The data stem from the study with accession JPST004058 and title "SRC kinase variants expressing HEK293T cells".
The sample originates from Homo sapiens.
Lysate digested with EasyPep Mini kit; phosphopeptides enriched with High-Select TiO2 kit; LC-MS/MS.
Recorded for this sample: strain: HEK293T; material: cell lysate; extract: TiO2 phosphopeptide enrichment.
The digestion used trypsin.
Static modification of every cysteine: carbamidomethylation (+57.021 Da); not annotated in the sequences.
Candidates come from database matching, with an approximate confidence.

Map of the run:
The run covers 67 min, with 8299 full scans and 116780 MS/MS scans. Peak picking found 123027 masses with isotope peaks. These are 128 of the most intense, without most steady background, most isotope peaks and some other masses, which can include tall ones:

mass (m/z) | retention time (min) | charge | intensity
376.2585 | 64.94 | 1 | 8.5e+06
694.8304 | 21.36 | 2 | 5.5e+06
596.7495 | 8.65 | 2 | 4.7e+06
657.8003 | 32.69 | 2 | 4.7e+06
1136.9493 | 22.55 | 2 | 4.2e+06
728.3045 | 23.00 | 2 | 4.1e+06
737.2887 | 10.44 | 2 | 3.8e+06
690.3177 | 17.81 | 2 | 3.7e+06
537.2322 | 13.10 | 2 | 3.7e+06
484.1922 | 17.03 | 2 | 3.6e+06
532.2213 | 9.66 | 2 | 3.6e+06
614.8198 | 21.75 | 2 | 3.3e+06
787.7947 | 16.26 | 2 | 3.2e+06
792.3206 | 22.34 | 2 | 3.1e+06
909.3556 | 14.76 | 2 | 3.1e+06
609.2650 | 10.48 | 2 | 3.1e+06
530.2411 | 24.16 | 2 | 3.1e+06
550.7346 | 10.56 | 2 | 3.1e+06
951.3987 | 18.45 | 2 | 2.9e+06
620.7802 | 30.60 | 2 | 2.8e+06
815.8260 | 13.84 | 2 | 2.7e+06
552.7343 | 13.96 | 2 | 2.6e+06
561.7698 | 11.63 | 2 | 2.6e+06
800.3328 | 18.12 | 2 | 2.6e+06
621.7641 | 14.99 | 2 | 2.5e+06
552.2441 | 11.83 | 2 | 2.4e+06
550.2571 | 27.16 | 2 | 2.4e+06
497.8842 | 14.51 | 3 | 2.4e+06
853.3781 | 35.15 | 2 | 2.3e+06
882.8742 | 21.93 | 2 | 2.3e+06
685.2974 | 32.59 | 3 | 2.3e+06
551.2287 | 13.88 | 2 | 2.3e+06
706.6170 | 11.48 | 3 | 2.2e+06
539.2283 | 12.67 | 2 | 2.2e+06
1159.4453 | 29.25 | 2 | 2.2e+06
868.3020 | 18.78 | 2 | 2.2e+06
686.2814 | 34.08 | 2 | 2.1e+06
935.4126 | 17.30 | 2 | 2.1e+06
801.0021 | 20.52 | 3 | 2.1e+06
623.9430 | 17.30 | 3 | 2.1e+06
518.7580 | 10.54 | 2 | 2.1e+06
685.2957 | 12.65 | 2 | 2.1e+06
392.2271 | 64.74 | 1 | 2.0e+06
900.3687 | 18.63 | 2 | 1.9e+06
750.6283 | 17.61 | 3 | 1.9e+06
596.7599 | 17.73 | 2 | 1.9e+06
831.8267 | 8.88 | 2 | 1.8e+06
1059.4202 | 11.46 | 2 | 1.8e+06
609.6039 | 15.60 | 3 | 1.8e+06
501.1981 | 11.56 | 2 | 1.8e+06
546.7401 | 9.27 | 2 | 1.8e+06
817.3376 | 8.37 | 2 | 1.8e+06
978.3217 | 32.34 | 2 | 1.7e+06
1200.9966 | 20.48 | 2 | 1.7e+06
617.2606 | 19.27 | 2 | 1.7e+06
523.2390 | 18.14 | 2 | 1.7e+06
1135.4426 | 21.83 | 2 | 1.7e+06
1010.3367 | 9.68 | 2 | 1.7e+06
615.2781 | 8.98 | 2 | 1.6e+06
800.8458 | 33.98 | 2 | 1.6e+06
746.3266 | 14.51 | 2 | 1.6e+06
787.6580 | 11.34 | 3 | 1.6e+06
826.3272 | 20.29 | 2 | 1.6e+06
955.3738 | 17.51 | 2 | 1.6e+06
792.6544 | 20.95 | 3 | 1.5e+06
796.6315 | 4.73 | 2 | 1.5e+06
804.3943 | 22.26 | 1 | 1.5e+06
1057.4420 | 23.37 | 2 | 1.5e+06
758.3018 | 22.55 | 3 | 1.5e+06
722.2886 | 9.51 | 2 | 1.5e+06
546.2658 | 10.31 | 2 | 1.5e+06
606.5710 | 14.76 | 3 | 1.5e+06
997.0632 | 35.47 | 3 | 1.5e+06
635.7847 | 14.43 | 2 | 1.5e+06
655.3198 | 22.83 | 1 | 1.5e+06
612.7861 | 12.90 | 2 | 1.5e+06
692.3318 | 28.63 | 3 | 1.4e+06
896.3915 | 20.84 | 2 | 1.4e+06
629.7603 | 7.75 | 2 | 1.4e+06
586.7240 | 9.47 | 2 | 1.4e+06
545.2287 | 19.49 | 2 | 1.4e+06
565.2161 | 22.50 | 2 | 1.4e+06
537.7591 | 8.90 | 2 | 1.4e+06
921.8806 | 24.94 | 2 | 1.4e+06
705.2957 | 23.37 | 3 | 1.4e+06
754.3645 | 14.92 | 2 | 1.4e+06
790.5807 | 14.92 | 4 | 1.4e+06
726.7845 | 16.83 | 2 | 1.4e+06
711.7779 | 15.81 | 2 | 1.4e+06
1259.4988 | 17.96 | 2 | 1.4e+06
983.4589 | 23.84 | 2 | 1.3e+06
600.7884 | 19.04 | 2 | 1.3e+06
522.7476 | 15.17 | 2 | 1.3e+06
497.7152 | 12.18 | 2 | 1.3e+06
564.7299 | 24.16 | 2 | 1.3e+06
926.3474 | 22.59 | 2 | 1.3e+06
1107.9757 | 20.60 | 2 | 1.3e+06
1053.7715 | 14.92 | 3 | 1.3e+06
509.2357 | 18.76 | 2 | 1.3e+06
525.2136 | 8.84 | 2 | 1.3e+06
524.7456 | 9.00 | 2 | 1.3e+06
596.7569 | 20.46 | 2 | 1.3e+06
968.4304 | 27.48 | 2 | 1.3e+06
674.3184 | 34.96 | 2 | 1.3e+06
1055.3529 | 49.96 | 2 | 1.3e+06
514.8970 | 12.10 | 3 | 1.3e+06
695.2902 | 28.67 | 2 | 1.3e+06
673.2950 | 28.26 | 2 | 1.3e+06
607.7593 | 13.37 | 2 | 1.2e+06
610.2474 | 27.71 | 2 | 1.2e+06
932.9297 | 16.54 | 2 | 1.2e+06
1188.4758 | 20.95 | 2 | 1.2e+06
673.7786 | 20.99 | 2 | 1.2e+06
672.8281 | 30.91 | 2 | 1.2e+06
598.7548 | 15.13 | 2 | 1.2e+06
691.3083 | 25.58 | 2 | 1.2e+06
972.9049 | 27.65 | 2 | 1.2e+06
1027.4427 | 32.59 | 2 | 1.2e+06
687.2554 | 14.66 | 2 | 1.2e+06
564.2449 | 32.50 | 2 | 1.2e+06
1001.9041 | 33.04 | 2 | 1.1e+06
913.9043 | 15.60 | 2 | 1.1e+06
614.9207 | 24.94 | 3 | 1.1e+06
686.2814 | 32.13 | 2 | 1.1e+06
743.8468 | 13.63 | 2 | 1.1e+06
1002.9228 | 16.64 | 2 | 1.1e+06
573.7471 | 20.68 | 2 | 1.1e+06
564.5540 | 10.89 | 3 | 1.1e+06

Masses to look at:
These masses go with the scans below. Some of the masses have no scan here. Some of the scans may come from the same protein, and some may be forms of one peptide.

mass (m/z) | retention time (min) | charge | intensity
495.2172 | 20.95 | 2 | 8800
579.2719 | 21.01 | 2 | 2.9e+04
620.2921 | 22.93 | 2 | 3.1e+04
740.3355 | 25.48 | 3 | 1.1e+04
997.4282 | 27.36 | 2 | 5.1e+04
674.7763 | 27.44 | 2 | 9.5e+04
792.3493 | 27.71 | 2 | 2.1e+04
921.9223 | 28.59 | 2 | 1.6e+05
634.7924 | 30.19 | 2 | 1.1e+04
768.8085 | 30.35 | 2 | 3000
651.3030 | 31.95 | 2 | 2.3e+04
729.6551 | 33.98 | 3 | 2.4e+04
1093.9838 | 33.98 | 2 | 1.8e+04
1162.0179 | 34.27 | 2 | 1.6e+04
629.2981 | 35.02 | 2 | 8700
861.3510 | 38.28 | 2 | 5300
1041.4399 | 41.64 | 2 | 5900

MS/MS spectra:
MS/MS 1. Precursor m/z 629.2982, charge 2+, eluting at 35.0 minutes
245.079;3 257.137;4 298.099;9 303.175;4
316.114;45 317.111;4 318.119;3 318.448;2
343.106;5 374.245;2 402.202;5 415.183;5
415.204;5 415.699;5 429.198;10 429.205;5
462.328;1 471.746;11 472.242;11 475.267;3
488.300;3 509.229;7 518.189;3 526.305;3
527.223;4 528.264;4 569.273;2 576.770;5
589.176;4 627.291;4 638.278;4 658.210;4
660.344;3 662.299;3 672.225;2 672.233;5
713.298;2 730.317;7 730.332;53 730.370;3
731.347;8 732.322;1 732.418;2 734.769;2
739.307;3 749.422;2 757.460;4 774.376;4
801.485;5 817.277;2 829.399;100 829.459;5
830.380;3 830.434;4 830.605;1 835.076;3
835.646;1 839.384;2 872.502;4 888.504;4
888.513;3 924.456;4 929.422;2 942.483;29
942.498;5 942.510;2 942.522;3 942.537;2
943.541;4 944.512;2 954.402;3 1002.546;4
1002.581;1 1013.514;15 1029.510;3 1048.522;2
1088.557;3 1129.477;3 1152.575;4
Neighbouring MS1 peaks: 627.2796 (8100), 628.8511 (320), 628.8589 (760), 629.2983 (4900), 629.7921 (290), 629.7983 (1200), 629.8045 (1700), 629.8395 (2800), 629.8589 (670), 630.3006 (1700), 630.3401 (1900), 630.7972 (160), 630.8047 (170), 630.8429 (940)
Candidate peptides:
1. DEAIVY(+79.97)LAQR, 0.99
Peak assignments:
245.08	b2
298.10	b3-H2O
303.18	y2
316.11	b3
343.11	internal VY(+79.97)
415.20	y6++
429.20	b4
471.75	y7++
528.26	b5
569.27	internal IVY(+79.97)L
713.30	y5-NH3
730.33	y5
829.40	y6
942.48	y7
1013.51	y8

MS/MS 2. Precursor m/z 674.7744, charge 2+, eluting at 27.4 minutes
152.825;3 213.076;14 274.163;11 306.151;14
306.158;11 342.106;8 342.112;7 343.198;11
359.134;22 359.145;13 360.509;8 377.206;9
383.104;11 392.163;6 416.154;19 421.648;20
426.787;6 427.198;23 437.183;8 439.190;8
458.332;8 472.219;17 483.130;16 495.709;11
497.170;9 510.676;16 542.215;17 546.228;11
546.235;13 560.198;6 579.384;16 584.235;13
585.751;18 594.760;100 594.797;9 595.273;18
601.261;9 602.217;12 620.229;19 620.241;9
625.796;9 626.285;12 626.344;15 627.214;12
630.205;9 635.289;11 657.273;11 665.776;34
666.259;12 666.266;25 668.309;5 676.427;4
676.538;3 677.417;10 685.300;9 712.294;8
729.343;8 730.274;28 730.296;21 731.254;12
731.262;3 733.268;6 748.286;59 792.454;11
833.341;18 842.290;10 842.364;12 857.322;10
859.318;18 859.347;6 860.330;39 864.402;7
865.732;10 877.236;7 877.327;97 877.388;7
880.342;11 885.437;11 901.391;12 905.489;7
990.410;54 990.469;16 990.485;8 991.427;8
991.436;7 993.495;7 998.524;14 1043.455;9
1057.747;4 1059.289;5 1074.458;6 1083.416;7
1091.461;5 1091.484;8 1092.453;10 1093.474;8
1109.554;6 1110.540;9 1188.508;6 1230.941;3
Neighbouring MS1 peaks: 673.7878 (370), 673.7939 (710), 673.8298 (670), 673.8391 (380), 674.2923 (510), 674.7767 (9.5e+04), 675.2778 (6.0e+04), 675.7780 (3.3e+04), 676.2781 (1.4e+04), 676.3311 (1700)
Candidate peptides:
1. CPTLEQY(+79.97)AMR, 0.99
Peak assignments:
306.16	y2
359.13	b3
472.22	b4
495.71	y7++
546.24	y8++
585.75	y9-H2O++
594.76	y9++
601.26	b5
602.22	y4-H2O
620.23	y4
625.80	p-H3PO4++
665.78	p-H2O++
666.26	p-NH3++
712.29	b6-NH3
731.26	y5-NH3
748.29	y5
859.32	y6-H2O
877.33	y6
990.41	y7
1091.46	y8
1188.51	y9

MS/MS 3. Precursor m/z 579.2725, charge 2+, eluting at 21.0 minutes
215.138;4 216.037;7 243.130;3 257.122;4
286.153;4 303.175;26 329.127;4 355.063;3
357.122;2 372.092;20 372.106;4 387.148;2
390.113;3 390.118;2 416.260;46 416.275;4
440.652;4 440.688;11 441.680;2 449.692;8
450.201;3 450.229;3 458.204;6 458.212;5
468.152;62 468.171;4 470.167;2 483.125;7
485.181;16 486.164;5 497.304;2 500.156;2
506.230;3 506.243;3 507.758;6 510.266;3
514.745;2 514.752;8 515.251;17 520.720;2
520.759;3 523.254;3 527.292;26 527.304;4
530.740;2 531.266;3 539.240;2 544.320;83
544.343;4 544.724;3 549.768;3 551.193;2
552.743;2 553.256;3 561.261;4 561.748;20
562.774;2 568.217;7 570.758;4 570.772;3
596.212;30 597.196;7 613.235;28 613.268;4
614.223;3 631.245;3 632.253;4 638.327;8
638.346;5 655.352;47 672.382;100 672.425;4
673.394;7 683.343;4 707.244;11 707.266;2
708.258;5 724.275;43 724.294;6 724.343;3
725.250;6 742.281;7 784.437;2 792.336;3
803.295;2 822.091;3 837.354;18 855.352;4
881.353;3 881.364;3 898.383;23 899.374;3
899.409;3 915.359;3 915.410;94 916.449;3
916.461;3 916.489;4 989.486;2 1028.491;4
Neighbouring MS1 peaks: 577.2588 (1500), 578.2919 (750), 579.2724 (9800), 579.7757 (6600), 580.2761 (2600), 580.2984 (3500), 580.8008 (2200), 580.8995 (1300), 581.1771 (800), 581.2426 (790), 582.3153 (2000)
Candidate peptides:
1. ELY(+79.97)QQLQR, 0.99
Peak assignments:
215.14	a2
243.13	b2
257.12	internal QQ
286.15	y2-NH3
303.18	y2
329.13	internal LY(+79.97)-CO
357.12	internal LY(+79.97)
416.26	y3
449.69	y6-NH3++
458.21	y6++
468.15	b3-H2O
485.18	internal LY(+79.97)Q
486.16	b3
500.16	internal Y(+79.97)QQ
506.24	y7-NH3++
514.75	y7++
527.29	y4-NH3
544.32	y4
570.76	p-NH3++
596.21	b4-H2O
597.20	b4-NH3
613.24	internal LY(+79.97)QQ
614.22	b4
655.35	y5-NH3
672.38	y5
724.28	b5-H2O
725.25	b5-NH3
742.28	b5
837.35	b6-H2O
855.35	b6
898.38	y6-NH3
915.41	y6
1028.49	y7

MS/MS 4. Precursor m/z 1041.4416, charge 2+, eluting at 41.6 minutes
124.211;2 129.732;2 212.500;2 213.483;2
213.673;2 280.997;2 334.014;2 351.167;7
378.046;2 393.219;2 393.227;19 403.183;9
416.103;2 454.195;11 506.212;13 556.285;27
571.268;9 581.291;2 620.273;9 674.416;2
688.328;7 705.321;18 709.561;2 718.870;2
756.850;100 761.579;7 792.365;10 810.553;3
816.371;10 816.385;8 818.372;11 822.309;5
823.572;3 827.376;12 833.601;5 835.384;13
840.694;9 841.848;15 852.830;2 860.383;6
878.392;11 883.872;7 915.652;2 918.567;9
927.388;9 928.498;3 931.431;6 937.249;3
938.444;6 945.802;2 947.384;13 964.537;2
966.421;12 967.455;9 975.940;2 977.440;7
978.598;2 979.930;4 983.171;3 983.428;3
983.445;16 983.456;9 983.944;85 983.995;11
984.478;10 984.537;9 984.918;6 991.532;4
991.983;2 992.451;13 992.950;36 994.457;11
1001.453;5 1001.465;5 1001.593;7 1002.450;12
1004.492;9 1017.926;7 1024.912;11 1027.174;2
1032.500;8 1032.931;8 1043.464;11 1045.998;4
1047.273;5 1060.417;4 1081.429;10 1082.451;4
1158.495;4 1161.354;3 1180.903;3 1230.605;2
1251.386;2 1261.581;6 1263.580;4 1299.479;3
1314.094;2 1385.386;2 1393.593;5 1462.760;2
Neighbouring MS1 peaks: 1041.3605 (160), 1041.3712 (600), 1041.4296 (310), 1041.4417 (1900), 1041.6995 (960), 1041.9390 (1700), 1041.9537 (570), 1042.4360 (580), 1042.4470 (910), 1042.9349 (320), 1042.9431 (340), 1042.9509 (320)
Candidate peptides:
1. DLSSS(+79.97)PPGPYGQEMYAFR, 0.95
Peak assignments:
393.23	y3
403.18	b4
556.29	y4
756.85	y13++
816.37	y6
878.39	y16-H3PO4++
883.87	y15++
927.39	y16++
983.45	b10-H3PO4
992.45	p-H3PO4++
1001.45	y8
1032.93	p-NH3++
1081.43	b10
1261.58	y10

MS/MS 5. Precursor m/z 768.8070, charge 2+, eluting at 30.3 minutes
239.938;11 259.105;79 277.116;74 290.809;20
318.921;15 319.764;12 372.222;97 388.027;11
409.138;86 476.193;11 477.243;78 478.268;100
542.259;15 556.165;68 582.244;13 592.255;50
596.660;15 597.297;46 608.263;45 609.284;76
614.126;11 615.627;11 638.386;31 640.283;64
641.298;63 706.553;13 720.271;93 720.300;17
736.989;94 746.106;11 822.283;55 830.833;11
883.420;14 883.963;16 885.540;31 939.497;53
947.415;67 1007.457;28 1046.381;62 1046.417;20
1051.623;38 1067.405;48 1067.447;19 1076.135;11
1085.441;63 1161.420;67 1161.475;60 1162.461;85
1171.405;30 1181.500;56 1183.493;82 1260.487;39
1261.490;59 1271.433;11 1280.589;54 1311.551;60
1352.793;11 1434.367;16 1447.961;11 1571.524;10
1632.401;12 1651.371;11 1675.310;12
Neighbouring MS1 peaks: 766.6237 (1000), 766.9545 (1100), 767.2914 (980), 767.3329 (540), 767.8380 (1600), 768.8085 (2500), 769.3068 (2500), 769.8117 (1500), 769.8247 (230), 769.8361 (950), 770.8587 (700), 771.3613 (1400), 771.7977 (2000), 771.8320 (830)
Candidate peptides:
1. EFVDYYY(+79.97)STNR, 0.98
Peak assignments:
259.11	b2-H2O
277.12	b2
477.24	y4
720.27	y5
1046.38	y7
1161.42	y8
1260.49	y9
1261.49	y9 isotope

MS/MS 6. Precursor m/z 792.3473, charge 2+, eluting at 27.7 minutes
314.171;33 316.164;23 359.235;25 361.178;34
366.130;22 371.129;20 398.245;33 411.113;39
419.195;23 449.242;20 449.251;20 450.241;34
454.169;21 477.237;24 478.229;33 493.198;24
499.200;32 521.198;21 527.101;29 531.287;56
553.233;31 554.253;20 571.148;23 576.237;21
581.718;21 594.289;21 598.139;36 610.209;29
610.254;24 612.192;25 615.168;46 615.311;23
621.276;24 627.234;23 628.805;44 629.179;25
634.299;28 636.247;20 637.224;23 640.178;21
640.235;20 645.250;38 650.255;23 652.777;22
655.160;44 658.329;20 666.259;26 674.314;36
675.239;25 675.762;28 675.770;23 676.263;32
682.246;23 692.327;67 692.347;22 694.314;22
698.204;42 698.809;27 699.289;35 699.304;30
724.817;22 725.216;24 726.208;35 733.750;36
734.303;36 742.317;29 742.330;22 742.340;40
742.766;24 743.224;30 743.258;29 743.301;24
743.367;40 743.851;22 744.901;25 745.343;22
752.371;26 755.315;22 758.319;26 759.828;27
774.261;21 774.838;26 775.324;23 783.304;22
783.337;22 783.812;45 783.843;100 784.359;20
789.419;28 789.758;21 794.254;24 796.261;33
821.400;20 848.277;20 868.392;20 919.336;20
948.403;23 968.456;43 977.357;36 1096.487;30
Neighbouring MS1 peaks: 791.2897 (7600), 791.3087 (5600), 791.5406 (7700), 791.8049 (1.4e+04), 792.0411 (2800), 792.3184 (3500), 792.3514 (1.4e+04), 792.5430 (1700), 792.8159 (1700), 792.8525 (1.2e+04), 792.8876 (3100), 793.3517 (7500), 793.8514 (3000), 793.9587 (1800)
Candidate peptides:
1. SHDNVY(+79.97)SLGGLEGR, 0.80
2. SHDNVYS(+79.97)LGGLEGR, 0.05
Same sequence; the site is what is uncertain.
Peak assignments, assuming the first:
361.18	y3
454.17	b4
531.29	y5
553.23	b5
743.37	p-H3PO4++
783.34	p-H2O++
783.84	p-NH3++
796.26	b6

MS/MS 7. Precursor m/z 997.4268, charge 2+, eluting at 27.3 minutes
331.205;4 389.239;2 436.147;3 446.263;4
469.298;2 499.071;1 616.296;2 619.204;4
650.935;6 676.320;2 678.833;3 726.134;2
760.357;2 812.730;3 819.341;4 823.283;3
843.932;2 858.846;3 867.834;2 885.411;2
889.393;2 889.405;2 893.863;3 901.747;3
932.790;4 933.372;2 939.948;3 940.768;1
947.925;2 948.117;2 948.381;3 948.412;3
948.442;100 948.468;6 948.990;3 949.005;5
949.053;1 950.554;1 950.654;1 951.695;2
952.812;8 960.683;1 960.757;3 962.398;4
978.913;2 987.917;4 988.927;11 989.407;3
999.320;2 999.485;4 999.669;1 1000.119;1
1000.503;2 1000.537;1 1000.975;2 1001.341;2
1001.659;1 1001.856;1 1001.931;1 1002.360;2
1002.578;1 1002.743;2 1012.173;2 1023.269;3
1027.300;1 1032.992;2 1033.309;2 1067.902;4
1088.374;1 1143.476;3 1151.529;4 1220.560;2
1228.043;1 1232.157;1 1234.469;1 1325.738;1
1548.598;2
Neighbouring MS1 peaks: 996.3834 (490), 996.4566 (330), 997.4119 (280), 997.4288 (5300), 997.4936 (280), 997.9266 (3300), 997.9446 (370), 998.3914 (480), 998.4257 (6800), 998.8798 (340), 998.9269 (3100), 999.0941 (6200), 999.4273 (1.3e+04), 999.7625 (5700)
Candidate peptides:
1. PVRDEYEYVS(+79.97)DDGELK, 0.60
Peak assignments:
389.24	y3
446.26	y4
676.32	y6
760.36	b6
867.83	b14++
889.41	b7
948.44	p-H3PO4++
988.93	p-NH3++
1151.53	b9
1220.56	b10-H3PO4
1234.47	y10
1548.60	b12

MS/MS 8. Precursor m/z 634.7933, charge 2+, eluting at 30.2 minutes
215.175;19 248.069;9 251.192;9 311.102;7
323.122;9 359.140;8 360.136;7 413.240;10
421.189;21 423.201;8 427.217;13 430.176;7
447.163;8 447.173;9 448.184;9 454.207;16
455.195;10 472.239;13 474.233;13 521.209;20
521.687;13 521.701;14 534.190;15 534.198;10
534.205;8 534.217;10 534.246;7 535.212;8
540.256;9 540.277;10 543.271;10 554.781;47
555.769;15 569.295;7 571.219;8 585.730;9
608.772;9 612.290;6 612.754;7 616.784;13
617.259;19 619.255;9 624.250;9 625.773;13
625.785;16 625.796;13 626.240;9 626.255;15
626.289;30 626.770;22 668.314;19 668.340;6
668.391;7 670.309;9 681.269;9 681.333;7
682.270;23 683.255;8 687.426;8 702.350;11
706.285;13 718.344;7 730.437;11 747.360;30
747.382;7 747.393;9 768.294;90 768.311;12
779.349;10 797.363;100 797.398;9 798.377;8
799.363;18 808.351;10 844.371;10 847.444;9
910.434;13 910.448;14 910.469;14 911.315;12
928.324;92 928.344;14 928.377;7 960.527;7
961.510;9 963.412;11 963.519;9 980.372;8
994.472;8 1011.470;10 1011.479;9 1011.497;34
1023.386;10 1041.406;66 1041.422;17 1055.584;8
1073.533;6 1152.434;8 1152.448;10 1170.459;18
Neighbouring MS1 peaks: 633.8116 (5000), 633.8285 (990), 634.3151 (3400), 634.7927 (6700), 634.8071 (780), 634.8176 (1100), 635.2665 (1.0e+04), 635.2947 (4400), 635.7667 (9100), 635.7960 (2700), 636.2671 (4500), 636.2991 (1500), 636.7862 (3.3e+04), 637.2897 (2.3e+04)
Relative to scan 2, the neutral mass is about 79.96 Da lighter. The peaks in common include scan 2's b3. Shifted by that mass: scan 2's y4 to 540.26, y5 to 668.31, y6 to 797.36, y7 to 910.45, y8 to 1011.50.
Candidate peptides:
1. CPTLEQYAMR, 0.99
Peak assignments:
359.14	b3
454.21	b4-H2O
472.24	internal TLEQ
540.26	y4
554.78	y9++
569.30	internal PTLEQ
625.79	p-H2O++
626.29	p-NH3++
668.31	y5
779.35	y6-H2O
797.36	y6
910.45	y7
963.41	b8
994.47	y8-NH3
1011.50	y8

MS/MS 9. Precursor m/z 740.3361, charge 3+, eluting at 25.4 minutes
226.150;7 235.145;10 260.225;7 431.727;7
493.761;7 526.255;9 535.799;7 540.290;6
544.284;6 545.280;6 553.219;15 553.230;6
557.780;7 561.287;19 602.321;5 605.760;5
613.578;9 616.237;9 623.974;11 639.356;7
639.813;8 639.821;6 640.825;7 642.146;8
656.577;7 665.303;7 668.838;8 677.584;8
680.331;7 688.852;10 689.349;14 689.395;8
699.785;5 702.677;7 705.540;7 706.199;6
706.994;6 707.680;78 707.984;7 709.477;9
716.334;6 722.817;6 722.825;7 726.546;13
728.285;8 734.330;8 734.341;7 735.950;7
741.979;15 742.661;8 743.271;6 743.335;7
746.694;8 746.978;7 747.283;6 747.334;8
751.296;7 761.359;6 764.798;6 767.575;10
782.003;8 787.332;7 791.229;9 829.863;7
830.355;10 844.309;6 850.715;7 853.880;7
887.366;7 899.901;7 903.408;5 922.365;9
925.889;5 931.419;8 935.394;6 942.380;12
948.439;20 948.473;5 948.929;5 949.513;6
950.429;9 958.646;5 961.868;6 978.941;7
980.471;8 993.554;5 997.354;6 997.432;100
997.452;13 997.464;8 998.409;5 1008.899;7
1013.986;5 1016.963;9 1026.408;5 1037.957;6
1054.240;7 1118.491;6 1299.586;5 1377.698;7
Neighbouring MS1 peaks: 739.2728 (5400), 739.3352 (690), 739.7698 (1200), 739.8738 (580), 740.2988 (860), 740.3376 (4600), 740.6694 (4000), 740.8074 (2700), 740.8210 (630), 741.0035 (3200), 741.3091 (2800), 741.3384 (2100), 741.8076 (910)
Candidate peptides:
1. PKPVRDEYEYVS(+79.97)DDGELK, 0.99
Peak assignments:
553.23	y9++
557.78	b9++
561.29	y5
680.33	b11-NH3++
688.85	b11++
689.35	b11++ isotope
707.68	p-H3PO4+++
707.98	y17+++
734.33	p-H2O+++
829.86	b13++
887.37	b14++
899.90	y15-H3PO4++
931.42	b16-H3PO4++
942.38	y8
948.44	y16-H3PO4++
997.43	y16++
1299.59	y11-H3PO4

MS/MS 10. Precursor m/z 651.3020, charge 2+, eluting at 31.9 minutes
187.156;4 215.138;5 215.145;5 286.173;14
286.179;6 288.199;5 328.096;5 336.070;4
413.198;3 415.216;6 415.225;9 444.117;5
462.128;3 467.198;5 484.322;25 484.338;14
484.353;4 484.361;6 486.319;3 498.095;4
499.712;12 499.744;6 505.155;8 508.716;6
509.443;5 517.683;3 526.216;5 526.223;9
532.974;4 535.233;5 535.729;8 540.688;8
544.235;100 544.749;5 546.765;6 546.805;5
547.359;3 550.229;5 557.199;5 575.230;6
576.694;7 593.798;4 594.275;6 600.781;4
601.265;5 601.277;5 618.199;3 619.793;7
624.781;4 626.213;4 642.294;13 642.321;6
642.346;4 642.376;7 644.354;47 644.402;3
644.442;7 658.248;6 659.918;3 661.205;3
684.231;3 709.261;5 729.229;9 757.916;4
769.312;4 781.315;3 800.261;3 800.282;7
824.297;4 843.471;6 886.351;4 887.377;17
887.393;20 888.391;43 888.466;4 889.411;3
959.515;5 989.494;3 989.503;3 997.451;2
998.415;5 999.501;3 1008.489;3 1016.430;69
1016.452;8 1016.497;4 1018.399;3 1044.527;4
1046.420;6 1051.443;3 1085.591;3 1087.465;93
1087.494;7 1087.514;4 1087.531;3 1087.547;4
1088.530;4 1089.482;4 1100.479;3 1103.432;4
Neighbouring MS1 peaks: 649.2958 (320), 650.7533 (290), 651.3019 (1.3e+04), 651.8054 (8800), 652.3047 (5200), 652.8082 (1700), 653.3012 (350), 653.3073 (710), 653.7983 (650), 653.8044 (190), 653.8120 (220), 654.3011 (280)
Candidate peptides:
1. TLAEY(+79.97)CPVLR, 0.99
Peak assignments:
215.14	b2
286.17	b3
288.20	y2
415.22	b4
444.12	internal AEY(+79.97)
484.32	y4
499.71	y7-H2O++
508.72	y7++
535.23	y8-H2O++
535.73	y8-NH3++
544.24	y8++
557.20	internal LAEY(+79.97)
600.78	y9++
601.28	y9++ isotope
642.29	p-H2O++
644.35	y5
658.25	b5
800.26	b6-H2O
887.38	y6
998.42	y7-H2O
1016.43	y7
1087.47	y8

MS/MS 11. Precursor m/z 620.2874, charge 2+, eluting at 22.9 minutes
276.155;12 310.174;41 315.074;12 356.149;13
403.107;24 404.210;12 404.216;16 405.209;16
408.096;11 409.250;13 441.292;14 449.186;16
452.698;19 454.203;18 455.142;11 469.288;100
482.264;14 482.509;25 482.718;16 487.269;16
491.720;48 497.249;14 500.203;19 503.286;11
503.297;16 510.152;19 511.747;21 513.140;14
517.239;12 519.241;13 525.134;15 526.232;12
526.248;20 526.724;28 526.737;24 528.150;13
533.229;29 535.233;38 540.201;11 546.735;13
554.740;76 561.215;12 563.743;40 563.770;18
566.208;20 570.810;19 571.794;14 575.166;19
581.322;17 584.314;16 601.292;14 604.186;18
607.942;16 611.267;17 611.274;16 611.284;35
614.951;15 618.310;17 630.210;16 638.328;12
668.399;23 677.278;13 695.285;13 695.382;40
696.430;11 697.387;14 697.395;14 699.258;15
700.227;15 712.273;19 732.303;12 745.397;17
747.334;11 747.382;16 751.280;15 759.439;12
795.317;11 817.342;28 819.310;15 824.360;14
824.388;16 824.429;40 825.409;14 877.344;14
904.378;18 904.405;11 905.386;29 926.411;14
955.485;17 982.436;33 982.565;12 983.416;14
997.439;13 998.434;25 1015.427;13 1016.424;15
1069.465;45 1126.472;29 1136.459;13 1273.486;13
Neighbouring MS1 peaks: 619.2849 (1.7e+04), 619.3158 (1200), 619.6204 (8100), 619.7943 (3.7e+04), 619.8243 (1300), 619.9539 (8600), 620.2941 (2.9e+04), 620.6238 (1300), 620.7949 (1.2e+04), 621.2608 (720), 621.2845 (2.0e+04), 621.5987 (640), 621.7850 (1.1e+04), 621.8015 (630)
Candidate peptides:
1. LGSGTY(+79.97)ATVYK, 0.98
Peak assignments:
310.17	y2
409.25	y3
454.20	y7-H2O++
482.72	y8-H2O++
491.72	y8++
526.23	y9-H2O++
526.72	y9-NH3++
535.23	y9++
554.74	y10-H2O++
563.74	y10++
581.32	y5
611.28	p-H2O++
712.27	b7-H2O
824.36	y6
982.44	y8
1069.47	y9
1126.47	y10

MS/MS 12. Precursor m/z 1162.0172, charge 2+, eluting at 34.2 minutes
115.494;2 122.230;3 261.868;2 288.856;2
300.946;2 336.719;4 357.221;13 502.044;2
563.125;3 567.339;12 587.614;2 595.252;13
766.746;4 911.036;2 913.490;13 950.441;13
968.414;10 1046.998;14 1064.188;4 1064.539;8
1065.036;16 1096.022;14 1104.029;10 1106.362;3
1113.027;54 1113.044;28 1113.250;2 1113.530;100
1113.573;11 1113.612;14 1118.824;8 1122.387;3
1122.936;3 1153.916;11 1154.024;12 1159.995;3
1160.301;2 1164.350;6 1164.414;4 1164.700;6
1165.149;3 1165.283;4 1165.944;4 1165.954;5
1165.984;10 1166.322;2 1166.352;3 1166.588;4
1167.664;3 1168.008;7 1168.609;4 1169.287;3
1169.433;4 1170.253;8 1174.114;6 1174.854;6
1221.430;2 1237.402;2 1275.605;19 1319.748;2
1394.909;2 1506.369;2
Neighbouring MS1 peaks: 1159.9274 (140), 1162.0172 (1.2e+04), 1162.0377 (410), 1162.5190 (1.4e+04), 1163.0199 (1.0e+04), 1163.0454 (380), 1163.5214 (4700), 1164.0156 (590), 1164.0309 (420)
Candidate peptides:
1. RLSS(+79.97)AS(+79.97)TGKPPLSVEDDFEK, 0.20
2. RLS(+79.97)SAS(+79.97)TGKPPLSVEDDFEK, 0.15
3. RLSS(+79.97)AST(+79.97)GKPPLSVEDDFEK, 0.10
4. RLS(+79.97)SAST(+79.97)GKPPLSVEDDFEK, 0.05
Same sequence; the site is what is uncertain.
Peak assignments, assuming the first:
357.22	b3
595.25	b5
950.44	b9-H3PO4
968.41	y8
1113.03	p-H3PO4++
1113.53	p-H3PO4++ isotope
1275.61	y11

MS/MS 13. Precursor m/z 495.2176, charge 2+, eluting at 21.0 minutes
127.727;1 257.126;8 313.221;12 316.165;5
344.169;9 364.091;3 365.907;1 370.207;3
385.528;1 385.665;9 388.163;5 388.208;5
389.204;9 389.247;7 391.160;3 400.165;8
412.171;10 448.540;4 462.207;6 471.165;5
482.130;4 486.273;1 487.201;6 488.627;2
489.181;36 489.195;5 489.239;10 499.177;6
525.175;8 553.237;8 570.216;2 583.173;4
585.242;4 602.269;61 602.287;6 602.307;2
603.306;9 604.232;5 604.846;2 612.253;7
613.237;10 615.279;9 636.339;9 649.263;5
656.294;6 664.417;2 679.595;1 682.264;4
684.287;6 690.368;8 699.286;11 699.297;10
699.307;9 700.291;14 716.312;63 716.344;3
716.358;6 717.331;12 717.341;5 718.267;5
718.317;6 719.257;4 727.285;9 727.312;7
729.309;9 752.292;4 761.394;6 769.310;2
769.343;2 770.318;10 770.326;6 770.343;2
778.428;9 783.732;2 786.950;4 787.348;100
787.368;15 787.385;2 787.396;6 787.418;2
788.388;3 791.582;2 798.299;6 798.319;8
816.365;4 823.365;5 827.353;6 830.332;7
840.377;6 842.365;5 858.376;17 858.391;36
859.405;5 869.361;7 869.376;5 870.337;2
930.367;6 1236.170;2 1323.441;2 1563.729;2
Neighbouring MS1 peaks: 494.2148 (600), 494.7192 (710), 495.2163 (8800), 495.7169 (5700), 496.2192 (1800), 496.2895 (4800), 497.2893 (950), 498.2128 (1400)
Candidate peptides:
1. MAANLY(+79.97)AR, 0.99
Peak assignments:
257.13	internal AAN
370.21	internal AANL
385.67	y6-NH3++
388.16	b4
471.17	internal NLY(+79.97)
489.18	y3
585.24	y4-NH3
602.27	y4
699.29	y5-NH3
716.31	y5
770.33	y6-NH3
787.35	y6
858.39	y7

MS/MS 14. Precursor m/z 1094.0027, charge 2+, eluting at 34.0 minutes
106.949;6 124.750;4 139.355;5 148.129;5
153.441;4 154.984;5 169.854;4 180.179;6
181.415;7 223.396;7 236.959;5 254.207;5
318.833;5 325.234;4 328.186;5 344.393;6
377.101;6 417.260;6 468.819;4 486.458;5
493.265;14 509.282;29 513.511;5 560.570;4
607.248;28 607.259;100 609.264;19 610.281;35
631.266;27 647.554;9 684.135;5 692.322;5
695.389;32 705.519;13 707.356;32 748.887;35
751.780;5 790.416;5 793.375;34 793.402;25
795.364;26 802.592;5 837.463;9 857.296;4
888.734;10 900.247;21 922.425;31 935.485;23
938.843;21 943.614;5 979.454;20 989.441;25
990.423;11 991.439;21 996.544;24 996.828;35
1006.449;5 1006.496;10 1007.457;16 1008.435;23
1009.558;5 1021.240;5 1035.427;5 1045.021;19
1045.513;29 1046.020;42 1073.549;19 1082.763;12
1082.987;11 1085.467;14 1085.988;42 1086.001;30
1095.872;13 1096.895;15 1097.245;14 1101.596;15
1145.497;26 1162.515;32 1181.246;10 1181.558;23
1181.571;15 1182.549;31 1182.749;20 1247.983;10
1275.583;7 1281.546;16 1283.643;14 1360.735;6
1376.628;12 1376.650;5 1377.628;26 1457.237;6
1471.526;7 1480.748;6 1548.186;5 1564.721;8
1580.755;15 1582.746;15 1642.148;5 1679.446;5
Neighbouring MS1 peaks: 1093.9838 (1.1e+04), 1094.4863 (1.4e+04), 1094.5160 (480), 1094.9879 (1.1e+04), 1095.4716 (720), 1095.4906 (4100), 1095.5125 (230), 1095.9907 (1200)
Candidate peptides:
1. TSASEGNPYVSSTLSVPAS(+79.97)PR, 0.90
Peak assignments:
509.28	y5-H3PO4
607.26	y5
695.39	y7-H3PO4
793.38	y7
991.44	y19-NH3++
996.54	y10-H3PO4
1006.45	b10
1045.02	p-H3PO4++
1085.47	p-NH3++
1162.52	b12-H2O
1181.56	y11
1281.55	b13
1376.63	b14-H2O
1377.63	b14-NH3
1580.76	b16

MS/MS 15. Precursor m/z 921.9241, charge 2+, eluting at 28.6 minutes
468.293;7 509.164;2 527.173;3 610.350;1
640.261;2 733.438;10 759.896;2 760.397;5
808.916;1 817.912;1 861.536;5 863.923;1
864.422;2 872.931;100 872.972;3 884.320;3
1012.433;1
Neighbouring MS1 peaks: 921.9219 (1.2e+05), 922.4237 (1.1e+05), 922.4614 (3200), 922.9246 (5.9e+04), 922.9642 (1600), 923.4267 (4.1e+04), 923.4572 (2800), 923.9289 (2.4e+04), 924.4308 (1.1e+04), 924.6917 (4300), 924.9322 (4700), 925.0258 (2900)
Candidate peptides:
1. (+42.01)-S(+79.97)DNGELEDKPPAPPVR, 0.90
Peak assignments:
468.29	y4
527.17	b5-H3PO4
640.26	b6-H3PO4
733.44	y7
759.90	y14++
861.54	y8
872.93	p-H3PO4++
884.32	b8-H3PO4
1012.43	b9-H3PO4

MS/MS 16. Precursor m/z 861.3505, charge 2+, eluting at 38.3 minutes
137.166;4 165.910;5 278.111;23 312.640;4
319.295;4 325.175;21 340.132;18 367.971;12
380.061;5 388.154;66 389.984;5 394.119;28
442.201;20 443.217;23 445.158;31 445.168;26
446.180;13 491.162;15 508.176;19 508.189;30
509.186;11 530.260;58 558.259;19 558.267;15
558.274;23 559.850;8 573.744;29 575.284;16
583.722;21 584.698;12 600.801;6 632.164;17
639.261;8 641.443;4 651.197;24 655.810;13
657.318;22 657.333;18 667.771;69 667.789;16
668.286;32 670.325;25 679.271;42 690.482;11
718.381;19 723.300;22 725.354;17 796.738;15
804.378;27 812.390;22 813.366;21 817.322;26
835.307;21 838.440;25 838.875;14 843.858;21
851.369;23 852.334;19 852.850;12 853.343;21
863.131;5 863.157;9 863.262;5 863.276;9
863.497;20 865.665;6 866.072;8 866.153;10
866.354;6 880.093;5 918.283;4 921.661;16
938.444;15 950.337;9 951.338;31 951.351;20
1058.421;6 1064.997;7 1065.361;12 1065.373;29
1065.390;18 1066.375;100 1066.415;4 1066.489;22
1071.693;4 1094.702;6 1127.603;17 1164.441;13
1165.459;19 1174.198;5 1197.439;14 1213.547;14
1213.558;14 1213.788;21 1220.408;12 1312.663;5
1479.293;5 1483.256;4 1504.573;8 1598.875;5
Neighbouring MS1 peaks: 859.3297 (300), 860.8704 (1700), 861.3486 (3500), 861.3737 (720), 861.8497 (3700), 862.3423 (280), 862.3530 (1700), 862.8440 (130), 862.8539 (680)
Candidate peptides:
1. (-17.03)-QFEGLVDDCEY(+79.97)KR, 0.99
Peak assignments:
388.15	b3
445.17	b4
530.26	a5
558.26	b5
639.26	y9++
657.32	b6
667.77	y10++
723.30	y11-H2O++
817.32	y5-H2O
835.31	y5
852.33	p-H2O++
852.85	p-NH3++
950.34	y6
1065.37	y7
1164.44	y8

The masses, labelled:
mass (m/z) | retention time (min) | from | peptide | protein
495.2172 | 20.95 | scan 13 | MAANLY(+79.97)AR | COPB1
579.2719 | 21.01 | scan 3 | ELY(+79.97)QQLQR | PLEC
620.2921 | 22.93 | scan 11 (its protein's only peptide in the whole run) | LGSGTY(+79.97)ATVYK | ULK3 (rests on one peptide)
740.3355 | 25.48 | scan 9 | PKPVRDEYEYVS(+79.97)DDGELK | PHF2
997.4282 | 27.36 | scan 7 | PVRDEYEYVS(+79.97)DDGELK (uncertain) | PHF2, if the peptide is right
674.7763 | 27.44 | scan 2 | CPTLEQY(+79.97)AMR | CCT5
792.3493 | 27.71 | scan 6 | SHDNVY(+79.97)SLGGLEGR (site uncertain) | PHLDB2
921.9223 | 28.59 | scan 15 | (+42.01)-S(+79.97)DNGELEDKPPAPPVR | PAK2
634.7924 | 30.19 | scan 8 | CPTLEQYAMR | CCT5
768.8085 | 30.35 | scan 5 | EFVDYYY(+79.97)STNR | PHF2
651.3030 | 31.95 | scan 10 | TLAEY(+79.97)CPVLR | FBXL15
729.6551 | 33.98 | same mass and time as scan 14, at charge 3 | TSASEGNPYVSSTLSVPAS(+79.97)PR | PHLDB2
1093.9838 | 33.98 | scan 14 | TSASEGNPYVSSTLSVPAS(+79.97)PR | PHLDB2
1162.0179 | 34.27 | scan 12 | RLSS(+79.97)AS(+79.97)TGKPPLSVEDDFEK (only a guess) | ZC3H11A (or a close relative), if the peptide is right
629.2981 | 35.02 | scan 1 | DEAIVY(+79.97)LAQR | FBXL15
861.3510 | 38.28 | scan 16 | (-17.03)-QFEGLVDDCEY(+79.97)KR | DLGAP5
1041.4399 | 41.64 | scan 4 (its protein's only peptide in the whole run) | DLSSS(+79.97)PPGPYGQEMYAFR | PRKAB2 (rests on one peptide)

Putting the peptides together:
- Scans 1 and 10: 2 peptides of F-box/LRR-repeat protein 15 (FBXL15, Q9H469). These scans cover residues 181-190 and 239-248 of its 300 residues.
- Scans 5 and 9: 2 peptides of Lysine-specific demethylase PHF2 (PHF2, O75151). These scans cover residues 176-186 and 670-687 of its 1096 residues. Scan 7 may belong here too.
- Scans 6 and 14: 2 peptides of Pleckstrin homology-like domain family B member 2 (PHLDB2, Q86SQ0). These scans cover residues 157-170 and 316-336 of its 1253 residues.